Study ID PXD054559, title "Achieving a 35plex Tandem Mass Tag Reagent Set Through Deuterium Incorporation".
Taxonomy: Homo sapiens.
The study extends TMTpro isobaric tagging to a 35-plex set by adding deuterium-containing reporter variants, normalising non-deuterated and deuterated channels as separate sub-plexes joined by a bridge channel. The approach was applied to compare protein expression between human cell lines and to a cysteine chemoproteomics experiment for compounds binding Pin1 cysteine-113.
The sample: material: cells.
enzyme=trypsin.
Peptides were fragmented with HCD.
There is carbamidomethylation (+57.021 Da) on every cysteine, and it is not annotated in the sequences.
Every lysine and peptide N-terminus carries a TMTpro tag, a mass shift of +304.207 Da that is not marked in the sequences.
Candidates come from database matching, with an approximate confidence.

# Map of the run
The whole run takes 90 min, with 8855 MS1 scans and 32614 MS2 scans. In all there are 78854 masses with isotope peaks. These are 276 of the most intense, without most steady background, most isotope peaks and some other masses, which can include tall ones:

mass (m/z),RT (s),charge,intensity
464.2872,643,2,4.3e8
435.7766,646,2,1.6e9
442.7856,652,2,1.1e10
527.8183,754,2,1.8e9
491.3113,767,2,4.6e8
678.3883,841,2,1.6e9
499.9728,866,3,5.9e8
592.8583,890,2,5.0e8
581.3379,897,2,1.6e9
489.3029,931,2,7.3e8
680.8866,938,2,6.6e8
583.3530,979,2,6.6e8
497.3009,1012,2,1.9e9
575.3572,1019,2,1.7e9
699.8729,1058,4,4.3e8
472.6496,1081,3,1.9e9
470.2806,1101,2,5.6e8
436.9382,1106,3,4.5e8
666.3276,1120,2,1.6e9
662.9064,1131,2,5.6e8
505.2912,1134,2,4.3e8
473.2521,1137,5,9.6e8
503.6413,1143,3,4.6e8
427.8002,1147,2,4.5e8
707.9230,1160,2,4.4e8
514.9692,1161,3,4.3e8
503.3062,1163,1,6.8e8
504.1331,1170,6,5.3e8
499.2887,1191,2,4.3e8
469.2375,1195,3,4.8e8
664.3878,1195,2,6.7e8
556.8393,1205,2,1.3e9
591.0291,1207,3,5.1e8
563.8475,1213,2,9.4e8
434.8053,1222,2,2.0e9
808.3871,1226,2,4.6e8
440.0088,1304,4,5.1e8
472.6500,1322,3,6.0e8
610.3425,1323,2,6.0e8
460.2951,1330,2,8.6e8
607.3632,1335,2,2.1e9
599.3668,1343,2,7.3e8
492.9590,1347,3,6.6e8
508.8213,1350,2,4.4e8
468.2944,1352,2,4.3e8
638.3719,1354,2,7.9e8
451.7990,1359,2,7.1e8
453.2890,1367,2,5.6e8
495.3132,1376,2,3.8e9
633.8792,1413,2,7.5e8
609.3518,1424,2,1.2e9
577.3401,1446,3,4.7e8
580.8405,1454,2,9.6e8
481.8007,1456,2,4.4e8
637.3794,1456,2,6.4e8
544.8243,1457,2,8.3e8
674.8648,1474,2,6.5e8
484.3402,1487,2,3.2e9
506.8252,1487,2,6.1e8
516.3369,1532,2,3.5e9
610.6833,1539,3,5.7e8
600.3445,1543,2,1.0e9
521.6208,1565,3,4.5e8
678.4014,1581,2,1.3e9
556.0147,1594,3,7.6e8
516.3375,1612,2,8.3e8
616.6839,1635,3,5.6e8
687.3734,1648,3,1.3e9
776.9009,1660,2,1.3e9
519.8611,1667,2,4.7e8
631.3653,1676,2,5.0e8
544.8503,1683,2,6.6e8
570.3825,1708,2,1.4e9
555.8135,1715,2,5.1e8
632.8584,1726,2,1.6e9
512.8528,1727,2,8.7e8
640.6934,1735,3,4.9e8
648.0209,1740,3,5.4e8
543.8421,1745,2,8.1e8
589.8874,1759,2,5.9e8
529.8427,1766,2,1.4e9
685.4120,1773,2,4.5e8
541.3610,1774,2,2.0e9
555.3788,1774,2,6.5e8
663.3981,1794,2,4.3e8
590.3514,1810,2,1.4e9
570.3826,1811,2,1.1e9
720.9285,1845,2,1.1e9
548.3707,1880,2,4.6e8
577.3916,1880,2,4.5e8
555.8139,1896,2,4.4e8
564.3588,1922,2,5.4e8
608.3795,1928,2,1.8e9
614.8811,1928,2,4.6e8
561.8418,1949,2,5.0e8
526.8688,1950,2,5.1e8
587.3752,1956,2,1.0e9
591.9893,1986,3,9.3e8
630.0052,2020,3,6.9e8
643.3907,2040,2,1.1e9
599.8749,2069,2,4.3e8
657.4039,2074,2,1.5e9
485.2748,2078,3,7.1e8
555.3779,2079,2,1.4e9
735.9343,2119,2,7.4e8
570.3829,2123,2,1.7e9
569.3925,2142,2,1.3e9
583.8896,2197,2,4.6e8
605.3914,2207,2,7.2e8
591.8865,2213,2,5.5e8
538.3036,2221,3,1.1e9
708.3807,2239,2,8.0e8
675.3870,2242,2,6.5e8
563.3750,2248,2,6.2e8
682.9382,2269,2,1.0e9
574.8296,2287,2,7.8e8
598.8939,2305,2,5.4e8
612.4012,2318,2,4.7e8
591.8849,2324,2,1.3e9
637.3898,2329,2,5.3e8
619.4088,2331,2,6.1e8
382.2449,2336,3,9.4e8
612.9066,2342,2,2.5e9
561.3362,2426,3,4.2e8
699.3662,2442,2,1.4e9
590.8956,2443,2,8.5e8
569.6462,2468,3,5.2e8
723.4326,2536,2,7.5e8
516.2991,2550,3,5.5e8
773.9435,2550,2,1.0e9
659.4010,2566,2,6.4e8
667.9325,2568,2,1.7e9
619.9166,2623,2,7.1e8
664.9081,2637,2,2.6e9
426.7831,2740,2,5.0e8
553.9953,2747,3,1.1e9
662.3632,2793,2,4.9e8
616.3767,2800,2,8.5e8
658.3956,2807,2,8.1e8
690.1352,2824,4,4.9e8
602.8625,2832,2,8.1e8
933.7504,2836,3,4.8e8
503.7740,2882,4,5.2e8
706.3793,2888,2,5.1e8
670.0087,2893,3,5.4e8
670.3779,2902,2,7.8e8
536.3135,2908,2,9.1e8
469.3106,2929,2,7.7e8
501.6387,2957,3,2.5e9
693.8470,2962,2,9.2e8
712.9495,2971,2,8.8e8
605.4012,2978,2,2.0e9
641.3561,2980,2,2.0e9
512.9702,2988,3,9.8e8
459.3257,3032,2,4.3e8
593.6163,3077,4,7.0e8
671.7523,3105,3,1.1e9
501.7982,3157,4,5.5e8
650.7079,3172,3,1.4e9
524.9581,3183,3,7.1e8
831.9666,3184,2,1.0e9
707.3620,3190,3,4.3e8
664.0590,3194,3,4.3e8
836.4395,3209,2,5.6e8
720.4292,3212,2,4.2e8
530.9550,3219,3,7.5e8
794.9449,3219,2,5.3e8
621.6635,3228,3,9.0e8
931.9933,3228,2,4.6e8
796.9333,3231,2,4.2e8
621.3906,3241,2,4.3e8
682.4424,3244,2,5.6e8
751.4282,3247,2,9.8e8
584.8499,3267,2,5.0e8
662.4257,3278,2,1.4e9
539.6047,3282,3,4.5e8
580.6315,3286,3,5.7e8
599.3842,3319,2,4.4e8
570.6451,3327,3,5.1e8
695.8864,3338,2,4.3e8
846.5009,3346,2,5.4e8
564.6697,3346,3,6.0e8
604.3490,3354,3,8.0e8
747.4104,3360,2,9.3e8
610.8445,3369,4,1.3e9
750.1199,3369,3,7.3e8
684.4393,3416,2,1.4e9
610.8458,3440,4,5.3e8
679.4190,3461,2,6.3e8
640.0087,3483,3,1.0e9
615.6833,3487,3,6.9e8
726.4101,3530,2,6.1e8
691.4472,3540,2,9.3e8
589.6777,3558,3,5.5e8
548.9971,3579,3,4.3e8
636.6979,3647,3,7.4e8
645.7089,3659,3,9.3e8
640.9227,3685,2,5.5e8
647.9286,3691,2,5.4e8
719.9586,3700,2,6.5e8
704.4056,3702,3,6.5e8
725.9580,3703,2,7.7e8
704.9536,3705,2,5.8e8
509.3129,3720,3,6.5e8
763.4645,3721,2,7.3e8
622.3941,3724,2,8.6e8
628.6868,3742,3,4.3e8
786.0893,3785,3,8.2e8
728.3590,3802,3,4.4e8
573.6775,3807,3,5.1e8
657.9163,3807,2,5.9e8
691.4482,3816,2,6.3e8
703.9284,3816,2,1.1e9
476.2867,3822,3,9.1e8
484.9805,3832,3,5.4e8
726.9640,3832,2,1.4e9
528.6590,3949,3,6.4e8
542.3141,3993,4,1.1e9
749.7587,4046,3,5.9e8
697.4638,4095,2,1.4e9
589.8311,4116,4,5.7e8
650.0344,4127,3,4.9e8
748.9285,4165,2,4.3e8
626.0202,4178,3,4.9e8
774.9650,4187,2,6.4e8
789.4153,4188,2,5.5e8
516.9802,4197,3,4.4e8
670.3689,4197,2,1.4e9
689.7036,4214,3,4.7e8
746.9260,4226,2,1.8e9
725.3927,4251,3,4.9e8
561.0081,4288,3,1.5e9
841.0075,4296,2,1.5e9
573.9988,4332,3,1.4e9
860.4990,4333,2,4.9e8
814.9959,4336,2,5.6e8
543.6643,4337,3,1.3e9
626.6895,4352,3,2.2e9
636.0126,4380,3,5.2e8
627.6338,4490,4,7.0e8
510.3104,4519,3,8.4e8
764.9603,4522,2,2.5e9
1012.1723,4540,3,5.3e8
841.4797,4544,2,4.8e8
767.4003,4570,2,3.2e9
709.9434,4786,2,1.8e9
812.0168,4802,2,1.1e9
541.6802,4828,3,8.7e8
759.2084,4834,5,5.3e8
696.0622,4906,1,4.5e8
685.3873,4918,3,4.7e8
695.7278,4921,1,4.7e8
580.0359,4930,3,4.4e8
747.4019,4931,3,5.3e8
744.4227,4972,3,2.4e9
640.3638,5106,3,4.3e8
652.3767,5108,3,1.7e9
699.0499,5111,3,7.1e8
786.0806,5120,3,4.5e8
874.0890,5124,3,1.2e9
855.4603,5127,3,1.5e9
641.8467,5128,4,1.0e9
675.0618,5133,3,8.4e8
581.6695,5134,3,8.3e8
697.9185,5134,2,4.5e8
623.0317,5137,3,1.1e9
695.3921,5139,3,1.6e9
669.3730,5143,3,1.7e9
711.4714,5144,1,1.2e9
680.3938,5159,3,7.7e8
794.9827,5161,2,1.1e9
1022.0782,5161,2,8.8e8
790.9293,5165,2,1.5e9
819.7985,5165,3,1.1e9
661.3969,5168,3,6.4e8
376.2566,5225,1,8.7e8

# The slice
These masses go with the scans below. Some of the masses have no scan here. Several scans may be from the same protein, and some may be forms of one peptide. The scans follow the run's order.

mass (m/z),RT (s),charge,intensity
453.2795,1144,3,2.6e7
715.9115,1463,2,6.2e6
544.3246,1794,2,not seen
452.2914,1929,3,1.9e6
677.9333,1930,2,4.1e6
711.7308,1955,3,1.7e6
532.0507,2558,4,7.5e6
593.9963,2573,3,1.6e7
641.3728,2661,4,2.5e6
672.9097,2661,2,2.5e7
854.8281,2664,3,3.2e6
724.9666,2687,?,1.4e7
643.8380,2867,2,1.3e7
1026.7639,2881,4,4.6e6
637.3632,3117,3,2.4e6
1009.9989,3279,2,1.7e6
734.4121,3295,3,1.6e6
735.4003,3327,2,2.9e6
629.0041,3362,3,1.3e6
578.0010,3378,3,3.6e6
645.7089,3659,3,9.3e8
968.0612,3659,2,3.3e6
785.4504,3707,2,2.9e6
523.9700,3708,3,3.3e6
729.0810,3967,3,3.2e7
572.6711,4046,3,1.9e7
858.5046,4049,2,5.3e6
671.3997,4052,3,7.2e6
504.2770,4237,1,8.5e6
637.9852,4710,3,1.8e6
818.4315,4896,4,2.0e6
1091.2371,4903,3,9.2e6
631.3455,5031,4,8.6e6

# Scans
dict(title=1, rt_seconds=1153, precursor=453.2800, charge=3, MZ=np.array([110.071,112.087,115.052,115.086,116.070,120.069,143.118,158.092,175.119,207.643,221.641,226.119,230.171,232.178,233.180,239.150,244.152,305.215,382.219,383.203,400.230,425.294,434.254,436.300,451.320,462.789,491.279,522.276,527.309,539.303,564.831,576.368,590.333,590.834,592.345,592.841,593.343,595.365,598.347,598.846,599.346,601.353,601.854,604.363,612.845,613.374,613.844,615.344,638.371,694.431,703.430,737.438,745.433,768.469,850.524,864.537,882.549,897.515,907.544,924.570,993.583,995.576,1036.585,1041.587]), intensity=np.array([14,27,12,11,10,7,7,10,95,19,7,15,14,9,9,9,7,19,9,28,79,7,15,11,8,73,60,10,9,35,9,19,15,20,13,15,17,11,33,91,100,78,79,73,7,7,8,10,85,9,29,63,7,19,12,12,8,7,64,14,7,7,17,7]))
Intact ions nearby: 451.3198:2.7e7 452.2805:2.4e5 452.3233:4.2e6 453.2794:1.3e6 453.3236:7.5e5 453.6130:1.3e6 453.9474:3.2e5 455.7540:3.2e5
Best match: EGLVVRPQR, confident
From: Small ribosomal subunit protein mS26 (MRPS26, Q9BYN8)
Fragment annotation: 175.12: y1; 638.37: y5-NH3; 400.23: y3; 462.79: y8^2+; 604.36: b3; 907.54: y8-NH3; 737.44: y6-NH3; 491.28: b2; 539.30: y4-NH3; 703.43: b4; 383.20: y3-NH3; 112.09: Imm-R-NH3; 576.37: a3; 305.22: intact tag; 226.12: int. PQ; 434.25: b1; 924.57: y8; 850.52: y7-NH3; 158.09: y1-NH3; 382.22: y3-H2O

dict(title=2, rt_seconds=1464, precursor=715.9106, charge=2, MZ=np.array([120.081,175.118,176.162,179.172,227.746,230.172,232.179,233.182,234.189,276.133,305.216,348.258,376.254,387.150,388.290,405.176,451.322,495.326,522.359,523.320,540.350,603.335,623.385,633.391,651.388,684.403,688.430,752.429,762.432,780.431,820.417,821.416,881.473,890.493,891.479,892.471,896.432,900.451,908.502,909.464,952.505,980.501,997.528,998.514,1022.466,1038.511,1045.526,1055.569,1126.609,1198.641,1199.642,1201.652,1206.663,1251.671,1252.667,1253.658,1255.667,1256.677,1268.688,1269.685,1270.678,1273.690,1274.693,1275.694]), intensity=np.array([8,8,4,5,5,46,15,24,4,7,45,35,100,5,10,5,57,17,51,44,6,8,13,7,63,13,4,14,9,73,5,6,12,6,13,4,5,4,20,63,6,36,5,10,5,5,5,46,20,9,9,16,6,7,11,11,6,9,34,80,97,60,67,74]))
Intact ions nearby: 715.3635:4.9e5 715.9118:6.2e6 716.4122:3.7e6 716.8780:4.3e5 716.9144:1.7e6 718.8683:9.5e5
Best match: AFQEEAK, confident
From: Cytospin-A (SPECC1L, Q69YQ0)
Fragment annotation: 376.25: b1; 780.43: b4; 651.39: b3; 909.46: b5; 451.32: y1; 522.36: y2; 1055.57: y6; 305.22: intact tag; 523.32: b2; 980.50: b6; 348.26: a1; 908.50: y5; 495.33: a2; 752.43: a4; 623.39: a3; 891.48: y5-NH3; 881.47: a5; 762.43: y4-H2O; 120.08: Imm-F; 276.13: int. FQ; 633.39: y3-H2O; 952.51: a6; 890.49: y5-H2O; 387.15: int. QEE; 405.18: int. FQE

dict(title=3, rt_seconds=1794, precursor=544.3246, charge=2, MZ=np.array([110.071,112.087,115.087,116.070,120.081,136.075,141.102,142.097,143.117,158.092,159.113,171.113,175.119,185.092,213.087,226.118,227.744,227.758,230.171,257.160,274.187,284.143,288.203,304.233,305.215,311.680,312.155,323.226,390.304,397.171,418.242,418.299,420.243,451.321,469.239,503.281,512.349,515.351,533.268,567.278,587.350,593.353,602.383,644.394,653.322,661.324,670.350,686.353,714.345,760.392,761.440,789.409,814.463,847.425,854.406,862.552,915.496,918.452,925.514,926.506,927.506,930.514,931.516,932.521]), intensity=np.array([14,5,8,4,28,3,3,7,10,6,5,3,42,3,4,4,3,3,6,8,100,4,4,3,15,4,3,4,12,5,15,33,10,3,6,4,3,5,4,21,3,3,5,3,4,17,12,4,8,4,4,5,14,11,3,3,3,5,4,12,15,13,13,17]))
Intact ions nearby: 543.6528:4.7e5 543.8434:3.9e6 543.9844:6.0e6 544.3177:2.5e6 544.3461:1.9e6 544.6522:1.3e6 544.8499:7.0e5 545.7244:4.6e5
Best match: LPSPDVR, fairly confident
From: Uncharacterized protein C1orf198 (C1orf198, Q9H425)
Fragment annotation: 274.19: y2; 175.12: y1; 418.30: b1; 305.22: intact tag; 814.46: b5; 670.35: y6; 390.30: a1; 257.16: y2-NH3; 469.24: y4-NH3; 158.09: y1-NH3; 515.35: b2; 602.38: b3; 112.09: Imm-R-NH3; 397.17: int. PSPD; 213.09: int. PD; 653.32: y6-NH3; 312.16: int. PDV; 185.09: int. PS

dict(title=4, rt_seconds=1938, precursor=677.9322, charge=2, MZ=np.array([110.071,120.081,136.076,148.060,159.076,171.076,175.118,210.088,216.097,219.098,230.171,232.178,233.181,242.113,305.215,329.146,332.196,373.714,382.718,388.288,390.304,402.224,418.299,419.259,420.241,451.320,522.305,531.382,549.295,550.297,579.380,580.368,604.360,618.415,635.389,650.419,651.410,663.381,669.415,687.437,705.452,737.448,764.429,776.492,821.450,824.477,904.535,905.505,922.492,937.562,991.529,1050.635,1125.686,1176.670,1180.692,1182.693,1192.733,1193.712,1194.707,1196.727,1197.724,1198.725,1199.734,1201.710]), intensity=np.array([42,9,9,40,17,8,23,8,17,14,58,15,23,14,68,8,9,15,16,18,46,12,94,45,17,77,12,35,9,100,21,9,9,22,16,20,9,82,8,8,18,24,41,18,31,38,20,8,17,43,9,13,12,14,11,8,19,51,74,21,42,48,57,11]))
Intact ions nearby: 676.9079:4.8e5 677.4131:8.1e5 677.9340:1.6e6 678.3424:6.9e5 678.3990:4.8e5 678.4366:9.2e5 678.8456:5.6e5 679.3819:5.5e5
Best match: IISSAQK, confident
From: Heat shock factor protein 2 (HSF2, Q03933)
Fragment annotation: 418.30: b1; 451.32: y1; 305.22: intact tag; 390.30: a1; 937.56: y6; 824.48: y5; 531.38: b2; 737.45: y4; 618.42: b3; 579.38: y2; 904.54: b6; 650.42: y3; 705.45: b4; 776.49: b5; 687.44: b4-H2O; 669.42: p-NH3^2+

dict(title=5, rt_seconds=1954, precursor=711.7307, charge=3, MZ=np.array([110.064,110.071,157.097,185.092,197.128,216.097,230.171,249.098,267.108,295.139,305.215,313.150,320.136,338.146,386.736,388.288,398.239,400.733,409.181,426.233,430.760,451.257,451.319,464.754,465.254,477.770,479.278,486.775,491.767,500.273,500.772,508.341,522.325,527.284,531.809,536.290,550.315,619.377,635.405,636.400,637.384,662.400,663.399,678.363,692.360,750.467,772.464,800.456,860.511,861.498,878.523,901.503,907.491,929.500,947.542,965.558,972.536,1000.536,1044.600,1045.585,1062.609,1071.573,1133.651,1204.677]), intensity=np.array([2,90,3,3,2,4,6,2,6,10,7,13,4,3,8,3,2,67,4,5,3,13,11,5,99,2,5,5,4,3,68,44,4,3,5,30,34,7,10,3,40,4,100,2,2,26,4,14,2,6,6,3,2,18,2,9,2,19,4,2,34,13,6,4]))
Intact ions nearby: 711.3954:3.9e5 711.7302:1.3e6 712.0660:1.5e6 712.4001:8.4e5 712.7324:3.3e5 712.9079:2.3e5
Best match: SSALHEAAPSQLEGK, confident
From: Uncharacterized protein C1orf198 (C1orf198, Q9H425)
Fragment annotation: 663.40: b4; 465.25: b6^2+; 110.07: Imm-H; 500.77: b7^2+; 400.73: b5^2+; 508.34: y2; 637.38: y3; 1062.61: y7; 550.32: b3; 536.29: b8^2+; 750.47: y4; 1000.54: b7; 929.50: b6; 800.46: b5; 1071.57: b8; 313.15: int. PSQ; 451.32: y1; 295.14: int. PSQ-H2O; 635.41: a4; 965.56: y6; 305.22: intact tag; 619.38: y3-H2O; 878.52: y5; 1133.65: y8; 267.11: int. HE; 861.50: y5-NH3; 479.28: b2; 531.81: y7^2+; 426.23: int. PSQL; 772.46: a5; 1044.60: y7-H2O; 1204.68: y9; 491.77: b7-H2O^2+; 216.10: int. SQ; 522.33: a3; 320.14: int. HEA-H2O; 409.18: int. HEAA; 901.50: a6; 185.09: int. PS; 430.76: y5-H2O^2+; 338.15: int. HEA; 527.28: b8-H2O^2+; 157.10: int. PS-CO; 972.54: a7; 692.36: b11^2+; 947.54: y6-H2O; 1045.59: y7-NH3; 860.51: y5-H2O; 249.10: int. HE-H2O

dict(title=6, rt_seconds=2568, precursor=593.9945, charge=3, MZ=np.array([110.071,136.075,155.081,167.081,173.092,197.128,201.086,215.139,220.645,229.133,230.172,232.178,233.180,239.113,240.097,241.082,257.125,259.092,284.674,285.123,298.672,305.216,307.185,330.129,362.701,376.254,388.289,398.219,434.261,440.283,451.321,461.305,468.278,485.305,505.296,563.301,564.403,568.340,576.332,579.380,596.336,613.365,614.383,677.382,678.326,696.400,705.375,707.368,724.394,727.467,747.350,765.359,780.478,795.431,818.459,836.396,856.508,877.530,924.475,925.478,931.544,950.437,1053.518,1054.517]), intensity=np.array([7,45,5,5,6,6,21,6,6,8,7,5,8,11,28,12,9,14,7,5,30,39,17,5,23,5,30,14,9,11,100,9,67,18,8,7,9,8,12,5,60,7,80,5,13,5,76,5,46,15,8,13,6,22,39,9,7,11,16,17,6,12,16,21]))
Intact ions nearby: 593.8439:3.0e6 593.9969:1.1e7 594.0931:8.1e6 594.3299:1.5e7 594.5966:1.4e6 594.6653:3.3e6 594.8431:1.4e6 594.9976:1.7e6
Best match: YQQAEELYK, confident
From: Kinesin light chain 3 (KLC3, Q6P597)
Fragment annotation: 451.32: y1; 614.38: y2; 468.28: b1; 596.34: b2; 724.39: b3; 136.08: Imm-Y; 305.22: intact tag; 795.43: b4; 201.09: int. AE; 1054.52: b6 isotope; 925.48: b5 isotope; 1053.52: b6; 924.48: b5; 727.47: y3; 259.09: int. EE; 241.08: int. EE-H2O; 440.28: a1; 257.13: int. QQ; 568.34: a2; 856.51: y4; 173.09: int. AE-CO; 696.40: a3; 330.13: int. AEE; 707.37: b3-NH3

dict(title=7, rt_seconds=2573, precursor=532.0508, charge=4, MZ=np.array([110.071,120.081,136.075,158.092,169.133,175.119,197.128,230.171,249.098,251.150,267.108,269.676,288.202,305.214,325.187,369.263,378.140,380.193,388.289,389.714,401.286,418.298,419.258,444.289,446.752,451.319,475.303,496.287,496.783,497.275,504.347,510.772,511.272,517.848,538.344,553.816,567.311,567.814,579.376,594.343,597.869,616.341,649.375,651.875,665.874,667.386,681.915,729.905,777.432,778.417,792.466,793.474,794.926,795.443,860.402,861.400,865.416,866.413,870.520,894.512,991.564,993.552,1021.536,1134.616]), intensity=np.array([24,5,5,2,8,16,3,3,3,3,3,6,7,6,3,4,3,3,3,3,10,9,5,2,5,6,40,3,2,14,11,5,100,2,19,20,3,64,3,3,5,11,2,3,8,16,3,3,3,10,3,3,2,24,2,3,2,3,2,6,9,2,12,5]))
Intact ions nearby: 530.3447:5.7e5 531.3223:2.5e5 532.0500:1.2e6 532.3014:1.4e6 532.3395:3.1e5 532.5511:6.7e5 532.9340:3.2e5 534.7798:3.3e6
Best match: RPNYGEIPVQEHLLR, confident
From: Cytospin-A (SPECC1L, Q69YQ0)
Fragment annotation: 511.27: b6^2+; 567.81: b7^2+; 795.44: y6; 110.07: Imm-H; 538.34: y4; 175.12: y1; 667.39: y5; 1021.54: b6; 616.34: b8^2+; 778.42: y6-NH3; 401.29: y3; 991.56: y8; 665.87: b9^2+; 169.13: int. PV-CO; 288.20: y2; 269.68: y4^2+; 894.51: y7; 305.21: intact tag; 136.08: Imm-Y; 446.75: b5^2+; 1134.62: b7; 729.91: b10^2+; 496.29: y8^2+; 251.15: int. HL; 249.10: int. EH-H2O; 197.13: int. PV; 777.43: y6-H2O; 325.19: int. PVQ; 267.11: int. EH; 389.71: y6-NH3^2+; 380.19: int. EHL; 649.38: y5-H2O; 158.09: y1-NH3

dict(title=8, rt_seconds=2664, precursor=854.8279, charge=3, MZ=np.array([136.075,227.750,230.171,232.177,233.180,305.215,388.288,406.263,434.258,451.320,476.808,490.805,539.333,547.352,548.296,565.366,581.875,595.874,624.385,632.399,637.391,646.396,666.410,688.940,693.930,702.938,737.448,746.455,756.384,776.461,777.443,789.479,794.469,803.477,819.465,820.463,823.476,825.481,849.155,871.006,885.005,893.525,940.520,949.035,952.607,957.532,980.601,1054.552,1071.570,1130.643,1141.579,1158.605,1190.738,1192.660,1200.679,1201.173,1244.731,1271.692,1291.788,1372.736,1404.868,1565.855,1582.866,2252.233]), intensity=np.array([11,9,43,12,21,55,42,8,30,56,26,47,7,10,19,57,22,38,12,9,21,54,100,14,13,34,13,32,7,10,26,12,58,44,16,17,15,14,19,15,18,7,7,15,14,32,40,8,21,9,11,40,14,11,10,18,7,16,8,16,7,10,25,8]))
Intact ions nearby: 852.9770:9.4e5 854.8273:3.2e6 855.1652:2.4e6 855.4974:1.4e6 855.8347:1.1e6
Best match: ENKPLTLSNYQTNK, confident
From: Cystatin-B (CSTB, P04080)
Fragment annotation: 666.41: y3; 794.47: y4; 565.37: y2; 451.32: y1; 305.22: intact tag; 646.40: b6^2+; 490.81: b3^2+; 803.48: b9^2+; 980.60: b3; 1158.61: y7; 595.87: b5^2+; 702.94: b7^2+; 746.46: b8^2+; 957.53: y5; 434.26: b1; 777.44: y4-NH3; 1582.87: y11; 1071.57: y6; 637.39: b6-H2O^2+; 849.16: p-NH3^3+; 548.30: b2; 885.01: b10^2+; 1372.74: y9; 1271.69: y8; 949.04: b11^2+; 952.61: a3; 1190.74: b5; 737.45: b8-H2O^2+; 693.93: b7-H2O^2+; 1141.58: y7-NH3; 136.08: Imm-Y; 1565.86: y11-NH3; 547.35: y2-H2O; 776.46: y4-H2O; 1291.79: b6; 1054.55: y6-NH3; 406.26: a1; 539.33: b4^2+; 1404.87: b7

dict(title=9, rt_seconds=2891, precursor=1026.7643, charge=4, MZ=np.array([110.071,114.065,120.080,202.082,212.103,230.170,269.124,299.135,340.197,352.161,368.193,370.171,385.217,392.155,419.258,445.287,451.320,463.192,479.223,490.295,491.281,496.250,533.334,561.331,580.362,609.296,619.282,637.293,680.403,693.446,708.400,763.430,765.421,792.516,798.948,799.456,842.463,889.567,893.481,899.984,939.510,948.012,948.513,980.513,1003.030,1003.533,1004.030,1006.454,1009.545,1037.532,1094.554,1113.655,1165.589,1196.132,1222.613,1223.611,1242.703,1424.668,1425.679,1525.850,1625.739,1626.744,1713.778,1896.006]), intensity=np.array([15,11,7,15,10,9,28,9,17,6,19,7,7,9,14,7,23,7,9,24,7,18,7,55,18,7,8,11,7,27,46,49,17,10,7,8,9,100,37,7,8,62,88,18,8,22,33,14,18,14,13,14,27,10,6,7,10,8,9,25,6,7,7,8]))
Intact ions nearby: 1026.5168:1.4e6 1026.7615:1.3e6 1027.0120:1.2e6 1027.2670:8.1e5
Best match: NAAFGQSGGAGSDSNSPGNVQPN(deam)SAPSVESHPVLEK via the M+1 peak, tentative / NAAFGQSGGAGSDSNSPGNVQPNSAPSVESHPVLEK via the M+2 peak, doubtful / NAAFGQSGGAGSDSNSPGN(deam)VQPNSAPSVESHPVLEK via the M+1 peak, doubtful
From: YTH domain-containing family protein 1 (YTHDF1, Q9BYJ9)
Fragment annotation (top candidate): 889.57: y5; 948.51: y15^2+; 561.33: b3; 763.43: y11^2+; 708.40: b4; 893.48: b6; 1004.03: y16-NH3^2+; 269.12: int. PGN; 1165.59: b10; 693.45: y3; 1525.85: y11; 490.30: b2; 451.32: y1; 1003.53: y16-H2O^2+; 368.19: int. PGNV; 496.25: int. PGNVQ; 980.51: b7; 580.36: y2; 765.42: b5; 202.08: int. SN; 110.07: Imm-H; 1113.66: y7; 419.26: b1; 1037.53: b8; 1094.55: b9; 637.29: int. PSVESH; 1196.13: y20^2+; 1242.70: y8; 792.52: y4; 1425.68: b13 isotope; 299.14: int. NSP; 842.46: y13^2+; 799.46: y12^2+ isotope; 1424.67: b13; 939.51: y15-H2O^2+; 1896.01: y15; 1626.74: b15 isotope; 120.08: Imm-F; 445.29: y5^2+; 798.95: y12^2+; 680.40: a4; 533.33: a3; 899.98: y14^2+; 1223.61: b11 isotope; 1222.61: b11; 1625.74: b15

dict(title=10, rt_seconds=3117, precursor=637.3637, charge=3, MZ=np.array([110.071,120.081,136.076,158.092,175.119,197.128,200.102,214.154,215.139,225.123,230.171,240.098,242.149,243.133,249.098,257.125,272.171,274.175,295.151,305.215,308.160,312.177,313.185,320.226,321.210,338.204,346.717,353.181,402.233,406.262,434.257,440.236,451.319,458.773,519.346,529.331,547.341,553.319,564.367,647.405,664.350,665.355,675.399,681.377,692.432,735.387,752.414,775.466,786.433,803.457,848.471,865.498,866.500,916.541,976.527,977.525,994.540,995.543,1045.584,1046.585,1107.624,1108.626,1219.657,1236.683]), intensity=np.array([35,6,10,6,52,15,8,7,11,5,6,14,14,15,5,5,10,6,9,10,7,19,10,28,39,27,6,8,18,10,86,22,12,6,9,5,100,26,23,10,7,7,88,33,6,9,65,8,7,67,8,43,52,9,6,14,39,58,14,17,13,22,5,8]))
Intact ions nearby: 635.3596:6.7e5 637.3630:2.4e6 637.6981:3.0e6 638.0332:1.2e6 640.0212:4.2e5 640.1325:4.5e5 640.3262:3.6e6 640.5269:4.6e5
Best match: ELQQLELAQIQHR, confident
From: Transcription initiation factor TFIID subunit 4B (TAF4B, Q92750)
Fragment annotation: 547.34: b2; 675.40: b3; 434.26: b1; 803.46: b4; 752.41: y6; 175.12: y1; 865.50: y7; 994.54: y8; 110.07: Imm-H; 681.38: y5; 553.32: y4; 440.24: y3; 312.18: y2; 1046.59: b6 isotope; 243.13: int. LE; 242.15: int. LQ; 1045.58: b6; 1107.62: y9; 215.14: int. LE-CO; 313.19: int. LAQ; 305.22: intact tag; 406.26: a1; 647.41: a3; 295.15: y2-NH3; 916.54: b5; 735.39: y6-NH3; 519.35: a2; 200.10: int. AQ; 848.47: y7-NH3; 775.47: a4; 786.43: b4-NH3; 664.35: y5-NH3; 214.15: int. LQ-CO; 158.09: y1-NH3; 976.53: y8-H2O; 225.12: int. LE-H2O; 257.13: int. QQ; 529.33: b2-H2O

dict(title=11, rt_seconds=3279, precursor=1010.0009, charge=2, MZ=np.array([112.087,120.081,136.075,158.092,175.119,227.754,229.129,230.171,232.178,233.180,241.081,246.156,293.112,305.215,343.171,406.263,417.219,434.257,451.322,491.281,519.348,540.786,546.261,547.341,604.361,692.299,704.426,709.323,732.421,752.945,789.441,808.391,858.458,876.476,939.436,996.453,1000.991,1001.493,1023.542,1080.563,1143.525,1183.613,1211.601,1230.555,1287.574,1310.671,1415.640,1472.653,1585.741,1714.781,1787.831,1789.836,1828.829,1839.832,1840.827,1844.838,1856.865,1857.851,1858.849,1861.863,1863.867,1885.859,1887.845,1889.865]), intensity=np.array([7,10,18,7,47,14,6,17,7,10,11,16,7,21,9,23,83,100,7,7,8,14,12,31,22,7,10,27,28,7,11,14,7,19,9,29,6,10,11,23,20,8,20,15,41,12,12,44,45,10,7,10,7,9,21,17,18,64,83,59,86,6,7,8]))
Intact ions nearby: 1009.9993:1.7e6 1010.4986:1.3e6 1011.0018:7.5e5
Best match: ELGQGSFGMVYEGNAR, confident
From: Insulin receptor (INSR, P06213)
Fragment annotation: 434.26: b1; 417.22: y4; 175.12: y1; 1585.74: y15; 1472.65: y14; 1287.57: y12; 547.34: b2; 996.45: y9; 732.42: b4; 709.32: y6; 406.26: a1; 1080.56: b8; 604.36: b3; 305.22: intact tag; 1143.53: y10; 1211.60: b9; 876.48: b6; 136.08: Imm-Y; 246.16: y2; 1230.56: y11; 808.39: y7; 1310.67: b10; 1415.64: y13; 546.26: y5; 789.44: b5; 1023.54: b7; 1001.49: p-NH3^2+; 704.43: a4; 120.08: Imm-F; 343.17: y3-NH3; 939.44: y8; 519.35: a2; 1183.61: a9; 158.09: y1-NH3; 692.30: y6-NH3; 293.11: int. YE; 858.46: b6-H2O; 112.09: Imm-R-NH3; 1000.99: p-H2O^2+; 229.13: y2-NH3

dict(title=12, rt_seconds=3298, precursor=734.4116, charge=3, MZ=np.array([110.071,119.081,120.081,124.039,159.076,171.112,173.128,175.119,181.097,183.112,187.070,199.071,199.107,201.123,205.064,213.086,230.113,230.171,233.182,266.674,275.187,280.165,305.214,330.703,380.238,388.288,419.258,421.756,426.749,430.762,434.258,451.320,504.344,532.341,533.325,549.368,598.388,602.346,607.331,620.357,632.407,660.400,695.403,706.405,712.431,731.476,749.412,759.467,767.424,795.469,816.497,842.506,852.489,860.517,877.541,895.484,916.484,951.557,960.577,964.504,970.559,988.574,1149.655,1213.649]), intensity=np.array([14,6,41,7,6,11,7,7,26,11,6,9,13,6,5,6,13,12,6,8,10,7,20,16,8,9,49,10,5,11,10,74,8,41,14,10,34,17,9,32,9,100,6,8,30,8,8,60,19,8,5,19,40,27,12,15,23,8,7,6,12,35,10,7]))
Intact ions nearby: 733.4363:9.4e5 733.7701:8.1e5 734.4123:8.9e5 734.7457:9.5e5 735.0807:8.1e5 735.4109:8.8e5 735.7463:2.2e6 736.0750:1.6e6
Best match: NLQVTQPTVGM(ox)NFK, confident
From: Small ribosomal subunit protein eS17 (RPS17, P08708)
Fragment annotation: 660.40: b3; 451.32: y1; 759.47: b4; 419.26: b1; 532.34: b2; 120.08: Imm-F; 852.49: y5-CH4SO; 988.57: b6; 598.39: y2; 712.43: y3; 860.52: b5; 181.10: int. PT-H2O; 916.48: y5; 305.21: intact tag; 842.51: b5-H2O; 230.11: int. TQ; 199.11: int. PT; 970.56: b6-H2O; 171.11: int. PT-CO; 183.11: int. VT-H2O; 1149.66: y8-CH4SO; 632.41: a3; 607.33: y8^2+; 795.47: y4-CH4SO; 731.48: a4; 951.56: y6-CH4SO; 504.34: a2; 960.58: a6; 1213.65: y8; 173.13: int. VT-CO; 695.40: y3-NH3; 201.12: int. VT; 205.06: int. GM(ox)

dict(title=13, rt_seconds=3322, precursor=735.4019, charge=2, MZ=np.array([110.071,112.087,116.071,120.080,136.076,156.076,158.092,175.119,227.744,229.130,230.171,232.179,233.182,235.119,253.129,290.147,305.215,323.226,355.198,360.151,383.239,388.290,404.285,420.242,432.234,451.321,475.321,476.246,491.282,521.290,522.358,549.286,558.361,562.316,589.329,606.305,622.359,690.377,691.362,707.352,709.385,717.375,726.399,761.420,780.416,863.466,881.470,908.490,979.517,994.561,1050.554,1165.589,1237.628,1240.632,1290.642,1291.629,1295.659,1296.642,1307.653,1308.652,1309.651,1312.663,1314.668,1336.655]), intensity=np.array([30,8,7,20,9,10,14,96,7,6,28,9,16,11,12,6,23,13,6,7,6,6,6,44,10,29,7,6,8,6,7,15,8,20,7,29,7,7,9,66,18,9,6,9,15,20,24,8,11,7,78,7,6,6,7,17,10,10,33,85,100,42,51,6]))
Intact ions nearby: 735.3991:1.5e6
Best match: DAAFATLVSDR, confident
From: Nuclear pore complex protein Nup85 (NUP85, Q9BW27)
Fragment annotation: 175.12: y1; 1050.55: y10; 420.24: b1; 881.47: b6; 305.22: intact tag; 562.32: b3; 120.08: Imm-F; 863.47: b6-H2O; 709.39: b4; 780.42: b5; 158.09: y1-NH3; 979.52: y9; 1295.66: b10; 691.36: b4-H2O; 761.42: y7; 112.09: Imm-R-NH3; 491.28: b2; 908.49: y8; 994.56: b7; 690.38: y6; 360.15: y3-NH3; 589.33: y5; 726.40: p-H2O^2+; 290.15: y2; 476.25: y4

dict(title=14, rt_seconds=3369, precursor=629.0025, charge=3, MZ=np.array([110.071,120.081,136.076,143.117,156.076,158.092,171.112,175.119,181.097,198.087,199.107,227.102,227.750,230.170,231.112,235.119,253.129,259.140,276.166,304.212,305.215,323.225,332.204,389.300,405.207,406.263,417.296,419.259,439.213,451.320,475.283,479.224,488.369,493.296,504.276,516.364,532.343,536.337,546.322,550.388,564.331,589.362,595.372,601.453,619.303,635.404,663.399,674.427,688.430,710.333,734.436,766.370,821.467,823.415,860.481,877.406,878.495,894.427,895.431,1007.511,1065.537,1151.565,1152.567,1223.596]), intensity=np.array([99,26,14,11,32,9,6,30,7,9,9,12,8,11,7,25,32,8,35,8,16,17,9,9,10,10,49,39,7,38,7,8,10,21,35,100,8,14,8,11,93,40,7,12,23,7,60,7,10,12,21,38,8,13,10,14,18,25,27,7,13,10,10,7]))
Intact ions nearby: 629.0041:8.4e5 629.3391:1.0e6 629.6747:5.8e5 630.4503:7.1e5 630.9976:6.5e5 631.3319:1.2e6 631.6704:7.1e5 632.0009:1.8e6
Best match: TSAVASGLQFDVETR, confident
From: WD repeat and FYVE domain-containing protein 2 (WDFY2, Q96P53)
Fragment annotation: 564.33: b3; 663.40: b4; 766.37: y6; 276.17: y2; 504.28: y4; 175.12: y1; 895.43: y7 isotope; 120.08: Imm-F; 894.43: y7; 619.30: y5; 493.30: b2; 734.44: b5; 878.50: b7; 305.22: intact tag; 536.34: a3; 877.41: y7-NH3; 143.12: int. AV-CO; 860.48: b7-H2O; 1152.57: y10 isotope; 405.21: y3; 1151.57: y10; 406.26: b1; 158.09: y1-NH3; 546.32: b3-H2O; 821.47: b6; 259.14: y2-NH3; 635.40: a4; 475.28: b2-H2O; 1007.51: y8; 171.11: int. AV

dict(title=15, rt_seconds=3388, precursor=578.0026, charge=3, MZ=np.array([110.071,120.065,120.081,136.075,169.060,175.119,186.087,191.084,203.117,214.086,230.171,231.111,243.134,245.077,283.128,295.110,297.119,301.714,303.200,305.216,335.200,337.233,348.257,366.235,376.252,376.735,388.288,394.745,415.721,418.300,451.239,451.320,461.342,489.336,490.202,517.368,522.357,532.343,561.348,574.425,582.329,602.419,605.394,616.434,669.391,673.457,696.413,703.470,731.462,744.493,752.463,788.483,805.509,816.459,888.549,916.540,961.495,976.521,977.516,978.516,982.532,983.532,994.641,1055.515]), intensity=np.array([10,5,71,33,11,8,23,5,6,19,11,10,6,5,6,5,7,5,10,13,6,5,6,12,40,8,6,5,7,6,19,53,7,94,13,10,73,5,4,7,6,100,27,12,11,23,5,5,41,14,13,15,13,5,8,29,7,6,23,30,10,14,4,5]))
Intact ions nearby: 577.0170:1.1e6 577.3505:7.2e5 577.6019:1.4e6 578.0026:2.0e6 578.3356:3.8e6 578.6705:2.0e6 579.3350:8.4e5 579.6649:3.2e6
Best match: ALIEGQFM(ox)AK, confident
From: Xylulose kinase (XYLB, O75191)
Fragment annotation: 602.42: b3; 489.34: b2; 522.36: y2; 120.08: Imm-F; 451.32: y1; 731.46: b4; 376.25: b1; 916.54: b6; 605.39: y3-CH4SO; 186.09: int. GQ; 788.48: b5; 752.46: y4-CH4SO; 305.22: intact tag; 669.39: y3; 303.20: y3-CH4SO^2+; 888.55: a6; 574.43: a3; 461.34: a2; 348.26: a1; 243.13: int. IE; 335.20: y3^2+; 703.47: a4; 295.11: int. FM(ox); 816.46: y4

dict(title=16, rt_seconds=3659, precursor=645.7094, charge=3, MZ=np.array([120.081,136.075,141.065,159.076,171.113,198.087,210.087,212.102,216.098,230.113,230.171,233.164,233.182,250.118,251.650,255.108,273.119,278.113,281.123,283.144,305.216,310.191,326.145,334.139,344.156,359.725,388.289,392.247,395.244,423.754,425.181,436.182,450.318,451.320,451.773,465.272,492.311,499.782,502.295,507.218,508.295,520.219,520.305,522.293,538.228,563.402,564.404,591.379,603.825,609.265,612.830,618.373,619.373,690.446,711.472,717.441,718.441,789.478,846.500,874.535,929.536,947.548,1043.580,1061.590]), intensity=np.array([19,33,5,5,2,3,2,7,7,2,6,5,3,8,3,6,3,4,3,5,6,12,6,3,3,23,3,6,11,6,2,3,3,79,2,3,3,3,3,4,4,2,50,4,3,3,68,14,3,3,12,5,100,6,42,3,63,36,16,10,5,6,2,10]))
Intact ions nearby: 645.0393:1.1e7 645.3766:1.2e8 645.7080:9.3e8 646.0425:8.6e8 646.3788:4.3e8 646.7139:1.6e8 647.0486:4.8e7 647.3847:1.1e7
Best match: SQVVAGTNYFIK, confident
From: Cystatin-B (CSTB, P04080)
Fragment annotation: 619.37: b3; 451.32: y1; 564.40: y2; 718.44: b4; 520.31: b2; 711.47: y3; 789.48: b5; 136.08: Imm-Y; 120.08: Imm-F; 846.50: b6; 591.38: a3; 874.54: y4; 1061.59: b8; 250.12: int. NY-CO; 212.10: int. AGT-H2O; 216.10: int. TN; 392.25: b1; 305.22: intact tag; 690.45: a4; 947.55: b7; 255.11: int. GTN-H2O; 929.54: b7-H2O; 141.07: int. GT-H2O; 159.08: int. GT; 278.11: int. NY; 502.30: b2-H2O; 198.09: int. TN-H2O; 344.16: int. AGTN; 436.18: int. GTNY; 273.12: int. GTN; 492.31: a2; 171.11: int. VA; 230.11: int. AGT; 425.18: int. NYF; 1043.58: b8-H2O

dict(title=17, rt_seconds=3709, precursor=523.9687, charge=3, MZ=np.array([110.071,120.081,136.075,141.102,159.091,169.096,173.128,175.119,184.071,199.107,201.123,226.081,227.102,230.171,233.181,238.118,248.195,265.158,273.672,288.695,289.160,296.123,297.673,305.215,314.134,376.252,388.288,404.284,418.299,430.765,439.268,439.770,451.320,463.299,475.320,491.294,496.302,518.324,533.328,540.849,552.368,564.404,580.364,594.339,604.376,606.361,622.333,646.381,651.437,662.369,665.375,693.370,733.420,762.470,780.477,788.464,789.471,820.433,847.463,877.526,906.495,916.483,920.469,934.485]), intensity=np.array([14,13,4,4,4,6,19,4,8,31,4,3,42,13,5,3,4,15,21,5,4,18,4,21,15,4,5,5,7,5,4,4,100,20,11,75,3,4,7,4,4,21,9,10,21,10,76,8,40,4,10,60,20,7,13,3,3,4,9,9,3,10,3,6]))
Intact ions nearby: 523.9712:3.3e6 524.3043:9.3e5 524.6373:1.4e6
Best match: WMAPESLK, confident
From: Insulin receptor (INSR, P06213) (or a close relative)
Fragment annotation: 451.32: y1; 622.33: b2; 491.29: b1; 693.37: b3; 227.10: int. PE; 651.44: y3; 199.11: int. PE-CO; 305.22: intact tag; 564.40: y2; 463.30: a1; 173.13: int. SL-CO; 296.12: int. PES-H2O; 314.13: int. PES; 780.48: y4; 594.34: a2; 665.38: a3; 877.53: y5; 762.47: y4-H2O; 169.10: int. AP; 439.77: y5^2+ isotope; 439.27: y5^2+; 159.09: Imm-W; 141.10: int. AP-CO; 201.12: int. SL

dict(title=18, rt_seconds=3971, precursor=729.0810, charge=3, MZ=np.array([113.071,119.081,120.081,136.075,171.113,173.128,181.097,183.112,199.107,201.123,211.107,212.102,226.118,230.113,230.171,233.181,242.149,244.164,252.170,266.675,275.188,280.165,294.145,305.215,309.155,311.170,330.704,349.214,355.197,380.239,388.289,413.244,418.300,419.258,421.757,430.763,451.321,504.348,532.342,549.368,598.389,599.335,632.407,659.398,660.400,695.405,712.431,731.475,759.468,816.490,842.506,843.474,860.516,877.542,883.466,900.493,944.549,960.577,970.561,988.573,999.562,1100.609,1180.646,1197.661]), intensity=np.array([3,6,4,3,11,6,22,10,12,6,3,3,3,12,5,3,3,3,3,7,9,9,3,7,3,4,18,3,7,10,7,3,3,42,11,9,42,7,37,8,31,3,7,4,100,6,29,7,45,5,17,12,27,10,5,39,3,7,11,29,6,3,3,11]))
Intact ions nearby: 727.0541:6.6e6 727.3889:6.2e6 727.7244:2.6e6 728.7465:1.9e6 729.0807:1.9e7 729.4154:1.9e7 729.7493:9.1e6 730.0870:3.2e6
Against scan 12, this peptide measures about 15.99 Da lighter. The peaks in common include scan 12's b2, b3, b4, b5, b6, y1, y2 and y3. Shifted by that mass, divided by the ion's charge: that scan's y5 to 900.49, y8 to 1197.66, y8^2+ to 599.34.
Best match: NLQVTQPTVGMNFK, confident
From: Small ribosomal subunit protein eS17 (RPS17, P08708)
Fragment annotation: 660.40: b3; 759.47: b4; 451.32: y1; 419.26: b1; 900.49: y5; 532.34: b2; 598.39: y2; 988.57: b6; 712.43: y3; 860.52: b5; 181.10: int. PT-H2O; 842.51: b5-H2O; 199.11: int. PT; 230.11: int. TQ; 843.47: y4; 970.56: b6-H2O; 1197.66: y8; 171.11: int. PT-CO; 183.11: int. VT-H2O; 731.48: a4; 355.20: int. PTVG; 305.22: intact tag; 632.41: a3; 504.35: a2; 960.58: a6; 999.56: y6; 695.41: y3-NH3; 201.12: int. VT; 173.13: int. VT-CO; 883.47: y5-NH3; 120.08: Imm-F; 1180.65: y8-NH3; 1100.61: y7; 242.15: int. LQ; 212.10: int. TQ-H2O; 599.34: y8^2+; 226.12: int. QP

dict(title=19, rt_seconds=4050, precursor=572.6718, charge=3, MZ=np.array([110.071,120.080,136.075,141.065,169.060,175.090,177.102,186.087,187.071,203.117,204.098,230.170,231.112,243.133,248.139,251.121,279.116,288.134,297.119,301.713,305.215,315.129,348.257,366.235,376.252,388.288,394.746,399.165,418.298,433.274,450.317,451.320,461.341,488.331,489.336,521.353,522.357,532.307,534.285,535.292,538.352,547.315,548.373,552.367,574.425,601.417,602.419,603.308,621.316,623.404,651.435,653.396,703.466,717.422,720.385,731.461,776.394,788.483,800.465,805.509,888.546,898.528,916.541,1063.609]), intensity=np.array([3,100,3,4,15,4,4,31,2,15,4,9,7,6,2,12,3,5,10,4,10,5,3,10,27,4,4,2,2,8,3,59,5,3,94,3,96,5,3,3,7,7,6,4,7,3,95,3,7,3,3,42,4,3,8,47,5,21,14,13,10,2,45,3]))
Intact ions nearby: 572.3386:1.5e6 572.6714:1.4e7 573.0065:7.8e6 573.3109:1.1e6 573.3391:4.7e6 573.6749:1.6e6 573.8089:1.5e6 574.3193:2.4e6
Compared with scan 15, the neutral mass is about 15.99 Da lighter. Shared peaks include scan 15's b1, b2, b3, b4, b5, b6, y1 and y2. Moved by the same mass: scan 15's y3 to 653.40, y4 to 800.47.
Best match: ALIEGQFMAK, confident
From: Xylulose kinase (XYLB, O75191)
Fragment annotation: 120.08: Imm-F; 522.36: y2; 602.42: b3; 489.34: b2; 451.32: y1; 731.46: b4; 916.54: b6; 653.40: y3; 186.09: int. GQ; 376.25: b1; 788.48: b5; 169.06: int. EG-H2O; 800.47: y4; 251.12: int. FM-CO; 305.22: intact tag; 888.55: a6; 297.12: int. EGQ-H2O; 574.43: a3; 243.13: int. IE; 315.13: int. EGQ; 461.34: a2; 703.47: a4; 1063.61: b7; 348.26: a1; 279.12: int. FM; 187.07: int. EG; 898.53: b6-H2O

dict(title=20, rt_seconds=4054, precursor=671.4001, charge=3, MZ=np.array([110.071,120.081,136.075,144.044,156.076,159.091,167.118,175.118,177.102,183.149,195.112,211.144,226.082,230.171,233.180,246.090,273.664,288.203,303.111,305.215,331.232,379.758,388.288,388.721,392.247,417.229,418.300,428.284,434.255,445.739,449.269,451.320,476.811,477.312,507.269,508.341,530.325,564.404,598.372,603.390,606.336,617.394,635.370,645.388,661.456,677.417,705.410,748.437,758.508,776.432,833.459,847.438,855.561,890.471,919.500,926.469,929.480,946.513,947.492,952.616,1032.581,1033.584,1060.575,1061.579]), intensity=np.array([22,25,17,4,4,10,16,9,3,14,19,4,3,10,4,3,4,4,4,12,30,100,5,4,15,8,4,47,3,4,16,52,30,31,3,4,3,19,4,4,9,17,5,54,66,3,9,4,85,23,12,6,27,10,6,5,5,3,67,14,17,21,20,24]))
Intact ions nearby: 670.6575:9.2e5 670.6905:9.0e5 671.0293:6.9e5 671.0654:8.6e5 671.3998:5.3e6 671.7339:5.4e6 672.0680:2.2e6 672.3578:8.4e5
Best match: SGPVMGGGLPPPPIK, confident
From: YTH domain-containing family protein 1 (YTHDF1, Q9BYJ9)
Fragment annotation: 379.76: y4^2+; 758.51: y4; 947.49: b8; 661.46: y3; 645.39: b4; 451.32: y1; 428.28: y5^2+; 477.31: y6^2+ isotope; 331.23: y3^2+; 476.81: y6^2+; 855.56: y5; 1061.58: b9 isotope; 776.43: b5; 1033.58: a9 isotope; 1060.58: b9; 195.11: int. PP; 564.40: y2; 1032.58: a9; 617.39: a4; 449.27: b2; 167.12: int. PP-CO; 392.25: b1; 952.62: y6; 183.15: int. LP-CO; 305.22: intact tag; 890.47: b7; 919.50: a8; 929.48: b8-H2O; 303.11: int. MGGG; 211.14: int. LP; 748.44: a5; 246.09: int. MGG

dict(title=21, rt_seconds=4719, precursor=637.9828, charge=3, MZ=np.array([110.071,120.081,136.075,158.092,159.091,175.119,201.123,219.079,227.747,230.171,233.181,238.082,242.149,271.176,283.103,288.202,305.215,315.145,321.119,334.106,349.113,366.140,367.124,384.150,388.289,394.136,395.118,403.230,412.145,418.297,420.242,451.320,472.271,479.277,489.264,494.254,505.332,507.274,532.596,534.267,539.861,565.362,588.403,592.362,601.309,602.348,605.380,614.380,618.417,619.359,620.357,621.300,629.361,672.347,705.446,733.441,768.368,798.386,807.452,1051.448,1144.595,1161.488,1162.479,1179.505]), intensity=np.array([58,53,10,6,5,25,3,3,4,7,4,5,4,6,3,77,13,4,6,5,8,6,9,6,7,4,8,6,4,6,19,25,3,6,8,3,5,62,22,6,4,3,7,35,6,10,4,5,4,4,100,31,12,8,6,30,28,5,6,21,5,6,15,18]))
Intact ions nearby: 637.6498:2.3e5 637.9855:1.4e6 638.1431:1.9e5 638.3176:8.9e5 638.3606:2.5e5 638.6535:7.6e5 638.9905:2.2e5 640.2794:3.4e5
Best match: DSLLQD(-h2o)GEFSMDLR, tentative / DSLLQDGE(-h2o)FSMDLR, tentative
From: Profilin-1 (PFN1, P07737)
Fragment annotation (top candidate): 620.36: b3; 288.20: y2; 507.27: b2; 120.08: Imm-F; 592.36: a3; 621.30: y5; 733.44: b4; 768.37: y6; 175.12: y1; 1051.45: y9; 420.24: b1; 1179.51: y10; 1162.48: y10-NH3; 305.22: intact tag; 602.35: b3-H2O; 489.26: b2-H2O; 534.27: y4; 479.28: a2; 403.23: y3; 271.18: y2-NH3; 705.45: a4; 158.09: y1-NH3; 1161.49: y10-H2O; 334.11: int. SMD; 412.15: int. QD(-h2o)GE; 242.15: int. LQ; 201.12: int. SL; 219.08: int. SM; 283.10: int. QD(-h2o)G

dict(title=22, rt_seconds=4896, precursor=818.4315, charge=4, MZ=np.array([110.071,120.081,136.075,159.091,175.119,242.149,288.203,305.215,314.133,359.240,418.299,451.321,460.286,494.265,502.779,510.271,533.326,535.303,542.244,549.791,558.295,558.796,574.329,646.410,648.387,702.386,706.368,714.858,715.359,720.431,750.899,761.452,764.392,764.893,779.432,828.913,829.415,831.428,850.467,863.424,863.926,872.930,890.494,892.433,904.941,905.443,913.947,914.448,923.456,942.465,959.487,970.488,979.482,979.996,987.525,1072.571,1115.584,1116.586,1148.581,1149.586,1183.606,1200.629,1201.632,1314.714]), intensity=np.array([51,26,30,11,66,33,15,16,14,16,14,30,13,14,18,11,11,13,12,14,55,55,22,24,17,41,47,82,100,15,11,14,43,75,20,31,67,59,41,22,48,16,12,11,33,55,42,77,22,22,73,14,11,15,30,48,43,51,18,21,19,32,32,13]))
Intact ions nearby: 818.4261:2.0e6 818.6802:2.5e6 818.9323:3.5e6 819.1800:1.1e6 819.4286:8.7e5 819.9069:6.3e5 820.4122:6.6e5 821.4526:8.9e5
Best match: ETIMAHQPTDVESTLLQLQEQNTAIR, confident
From: Cytospin-A (SPECC1L, Q69YQ0)
Fragment annotation: 715.36: b10^2+ isotope; 714.86: b10^2+; 914.45: b14-NH3^2+; 764.89: b11^2+ isotope; 959.49: y8; 175.12: y1; 831.43: y7; 558.80: b7^2+ isotope; 558.30: b7^2+; 1116.59: b7 isotope; 110.07: Imm-H; 1072.57: y9; 764.39: b11^2+; 1115.58: b7; 913.95: b14-H2O^2+; 850.47: b5; 702.39: y6; 242.15: int. LQ; 1201.63: y10 isotope; 1200.63: y10; 828.91: b12^2+; 987.53: b6; 574.33: y5; 863.42: b13-H2O^2+; 942.47: y8-NH3; 779.43: b4; 1183.61: y10-NH3; 648.39: b3; 305.22: intact tag; 359.24: y3; 288.20: y2; 970.49: b15-H2O^2+; 494.27: b6^2+; 314.13: int. PTD; 460.29: y4; 535.30: b2; 542.24: int. PTDVE

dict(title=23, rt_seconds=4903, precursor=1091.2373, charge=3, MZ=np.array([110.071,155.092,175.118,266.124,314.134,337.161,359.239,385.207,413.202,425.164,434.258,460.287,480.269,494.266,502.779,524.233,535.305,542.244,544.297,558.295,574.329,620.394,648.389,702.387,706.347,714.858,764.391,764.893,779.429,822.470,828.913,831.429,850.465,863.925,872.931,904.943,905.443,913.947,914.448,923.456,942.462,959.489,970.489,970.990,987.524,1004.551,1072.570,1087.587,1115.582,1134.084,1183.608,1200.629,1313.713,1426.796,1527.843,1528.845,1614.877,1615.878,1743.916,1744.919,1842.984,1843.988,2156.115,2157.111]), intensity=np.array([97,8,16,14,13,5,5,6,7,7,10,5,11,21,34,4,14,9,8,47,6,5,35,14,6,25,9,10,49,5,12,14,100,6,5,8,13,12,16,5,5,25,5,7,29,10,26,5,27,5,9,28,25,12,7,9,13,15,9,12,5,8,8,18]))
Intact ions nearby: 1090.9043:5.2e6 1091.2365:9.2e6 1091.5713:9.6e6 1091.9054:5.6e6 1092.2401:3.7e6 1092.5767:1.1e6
Best match: ETIMAHQPTDVESTLLQLQEQNTAIR via the M+1 peak, confident
From: Cytospin-A (SPECC1L, Q69YQ0)
Fragment annotation: 850.47: b5; 110.07: Imm-H; 779.43: b4; 558.30: b7^2+; 648.39: b3; 987.52: b6; 1200.63: y10; 1115.58: b7; 1072.57: y9; 1313.71: y11; 714.86: b10^2+; 959.49: y8; 494.27: b6^2+; 2157.11: y19 isotope; 914.45: b14-NH3^2+; 175.12: y1; 1615.88: y14 isotope; 266.12: int. HQ; 831.43: y7; 702.39: y6; 535.31: b2; 314.13: int. PTD; 1614.88: y14; 1744.92: y15 isotope; 913.95: b14-H2O^2+; 828.91: b12^2+; 1426.80: y12; 764.89: b11^2+ isotope; 434.26: b1; 1743.92: y15; 542.24: int. PTDVE; 1528.85: y13 isotope; 764.39: b11^2+; 1183.61: y10-NH3; 2156.12: y19; 1843.99: y16 isotope; 970.99: b15-H2O^2+ isotope; 413.20: int. PTDV; 1527.84: y13; 574.33: y5; 706.35: b10-NH3^2+; 1134.08: y20-NH3^2+; 970.49: b15-H2O^2+; 460.29: y4; 359.24: y3; 822.47: a5; 1087.59: a7; 942.46: y8-NH3; 1842.98: y16; 337.16: int. AHQ; 620.39: a3

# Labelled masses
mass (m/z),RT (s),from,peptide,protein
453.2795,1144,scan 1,EGLVVRPQR,MRPS26
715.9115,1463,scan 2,AFQEEAK,SPECC1L
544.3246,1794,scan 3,LPSPDVR,C1orf198
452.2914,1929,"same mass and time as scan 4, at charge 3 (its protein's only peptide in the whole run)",IISSAQK,HSF2 (rests on one peptide)
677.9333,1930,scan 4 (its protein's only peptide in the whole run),IISSAQK,HSF2 (rests on one peptide)
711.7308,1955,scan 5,SSALHEAAPSQLEGK,C1orf198
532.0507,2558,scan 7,RPNYGEIPVQEHLLR,SPECC1L
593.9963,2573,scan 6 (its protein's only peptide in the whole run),YQQAEELYK,KLC3 (rests on one peptide)
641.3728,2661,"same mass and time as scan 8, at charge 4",ENKPLTLSNYQTNK,CSTB
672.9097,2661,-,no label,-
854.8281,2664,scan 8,ENKPLTLSNYQTNK,CSTB
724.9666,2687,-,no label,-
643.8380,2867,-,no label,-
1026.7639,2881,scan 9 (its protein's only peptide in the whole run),NAAFGQSGGAGSDSNSPGNVQPN(deam)SAPSVESHPVLEK via the M+1 peak (uncertain),YTHDF1 (rests on one peptide)
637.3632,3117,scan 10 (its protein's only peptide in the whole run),ELQQLELAQIQHR,TAF4B (rests on one peptide)
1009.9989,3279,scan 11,ELGQGSFGMVYEGNAR,INSR
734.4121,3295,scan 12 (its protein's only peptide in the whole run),NLQVTQPTVGM(ox)NFK,RPS17 (rests on one peptide)
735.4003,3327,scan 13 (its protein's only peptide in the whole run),DAAFATLVSDR,NUP85 (rests on one peptide)
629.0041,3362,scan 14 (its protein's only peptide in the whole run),TSAVASGLQFDVETR,WDFY2 (rests on one peptide)
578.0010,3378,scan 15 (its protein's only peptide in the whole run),ALIEGQFM(ox)AK,XYLB (rests on one peptide)
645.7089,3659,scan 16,SQVVAGTNYFIK,CSTB
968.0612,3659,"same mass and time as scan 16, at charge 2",SQVVAGTNYFIK,CSTB
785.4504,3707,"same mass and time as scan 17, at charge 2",WMAPESLK,INSR (or a close relative)
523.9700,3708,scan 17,WMAPESLK,INSR (or a close relative)
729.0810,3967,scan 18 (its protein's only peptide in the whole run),NLQVTQPTVGMNFK,RPS17 (rests on one peptide)
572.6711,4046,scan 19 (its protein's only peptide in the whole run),ALIEGQFMAK,XYLB (rests on one peptide)
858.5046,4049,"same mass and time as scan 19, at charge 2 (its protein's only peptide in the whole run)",ALIEGQFMAK,XYLB (rests on one peptide)
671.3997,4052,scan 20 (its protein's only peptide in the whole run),SGPVMGGGLPPPPIK,YTHDF1 (rests on one peptide)
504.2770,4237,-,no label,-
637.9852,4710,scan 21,DSLLQD(-h2o)GEFSMDLR (site uncertain),PFN1
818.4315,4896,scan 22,ETIMAHQPTDVESTLLQLQEQNTAIR,SPECC1L
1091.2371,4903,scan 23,ETIMAHQPTDVESTLLQLQEQNTAIR via the M+1 peak,SPECC1L
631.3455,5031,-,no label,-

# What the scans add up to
- Scans 2, 7, 22 and 23: 3 peptides of Cytospin-A (SPECC1L, Q69YQ0). These scans cover residues 229-254, 653-659 and 905-919 of its 1117 residues.
- Scans 3 and 5: 2 peptides of Uncharacterized protein C1orf198 (C1orf198, Q9H425). These scans cover residues 272-293 of its 327 residues.
- Scans 8 and 16: 2 peptides of Cystatin-B (CSTB, P04080). These scans cover residues 45-56 and 76-89 of its 98 residues.
- Scans 9 and 20: 2 peptides of YTH domain-containing family protein 1 (YTHDF1, Q9BYJ9). These scans cover residues 252-266 and 335-370 of its 559 residues.
- Scans 11 and 17: 2 peptides of Insulin receptor (INSR, P06213). These scans cover residues 1028-1043 and 1202-1209 of its 1382 residues. 1 of the peptides could also come from a close relative.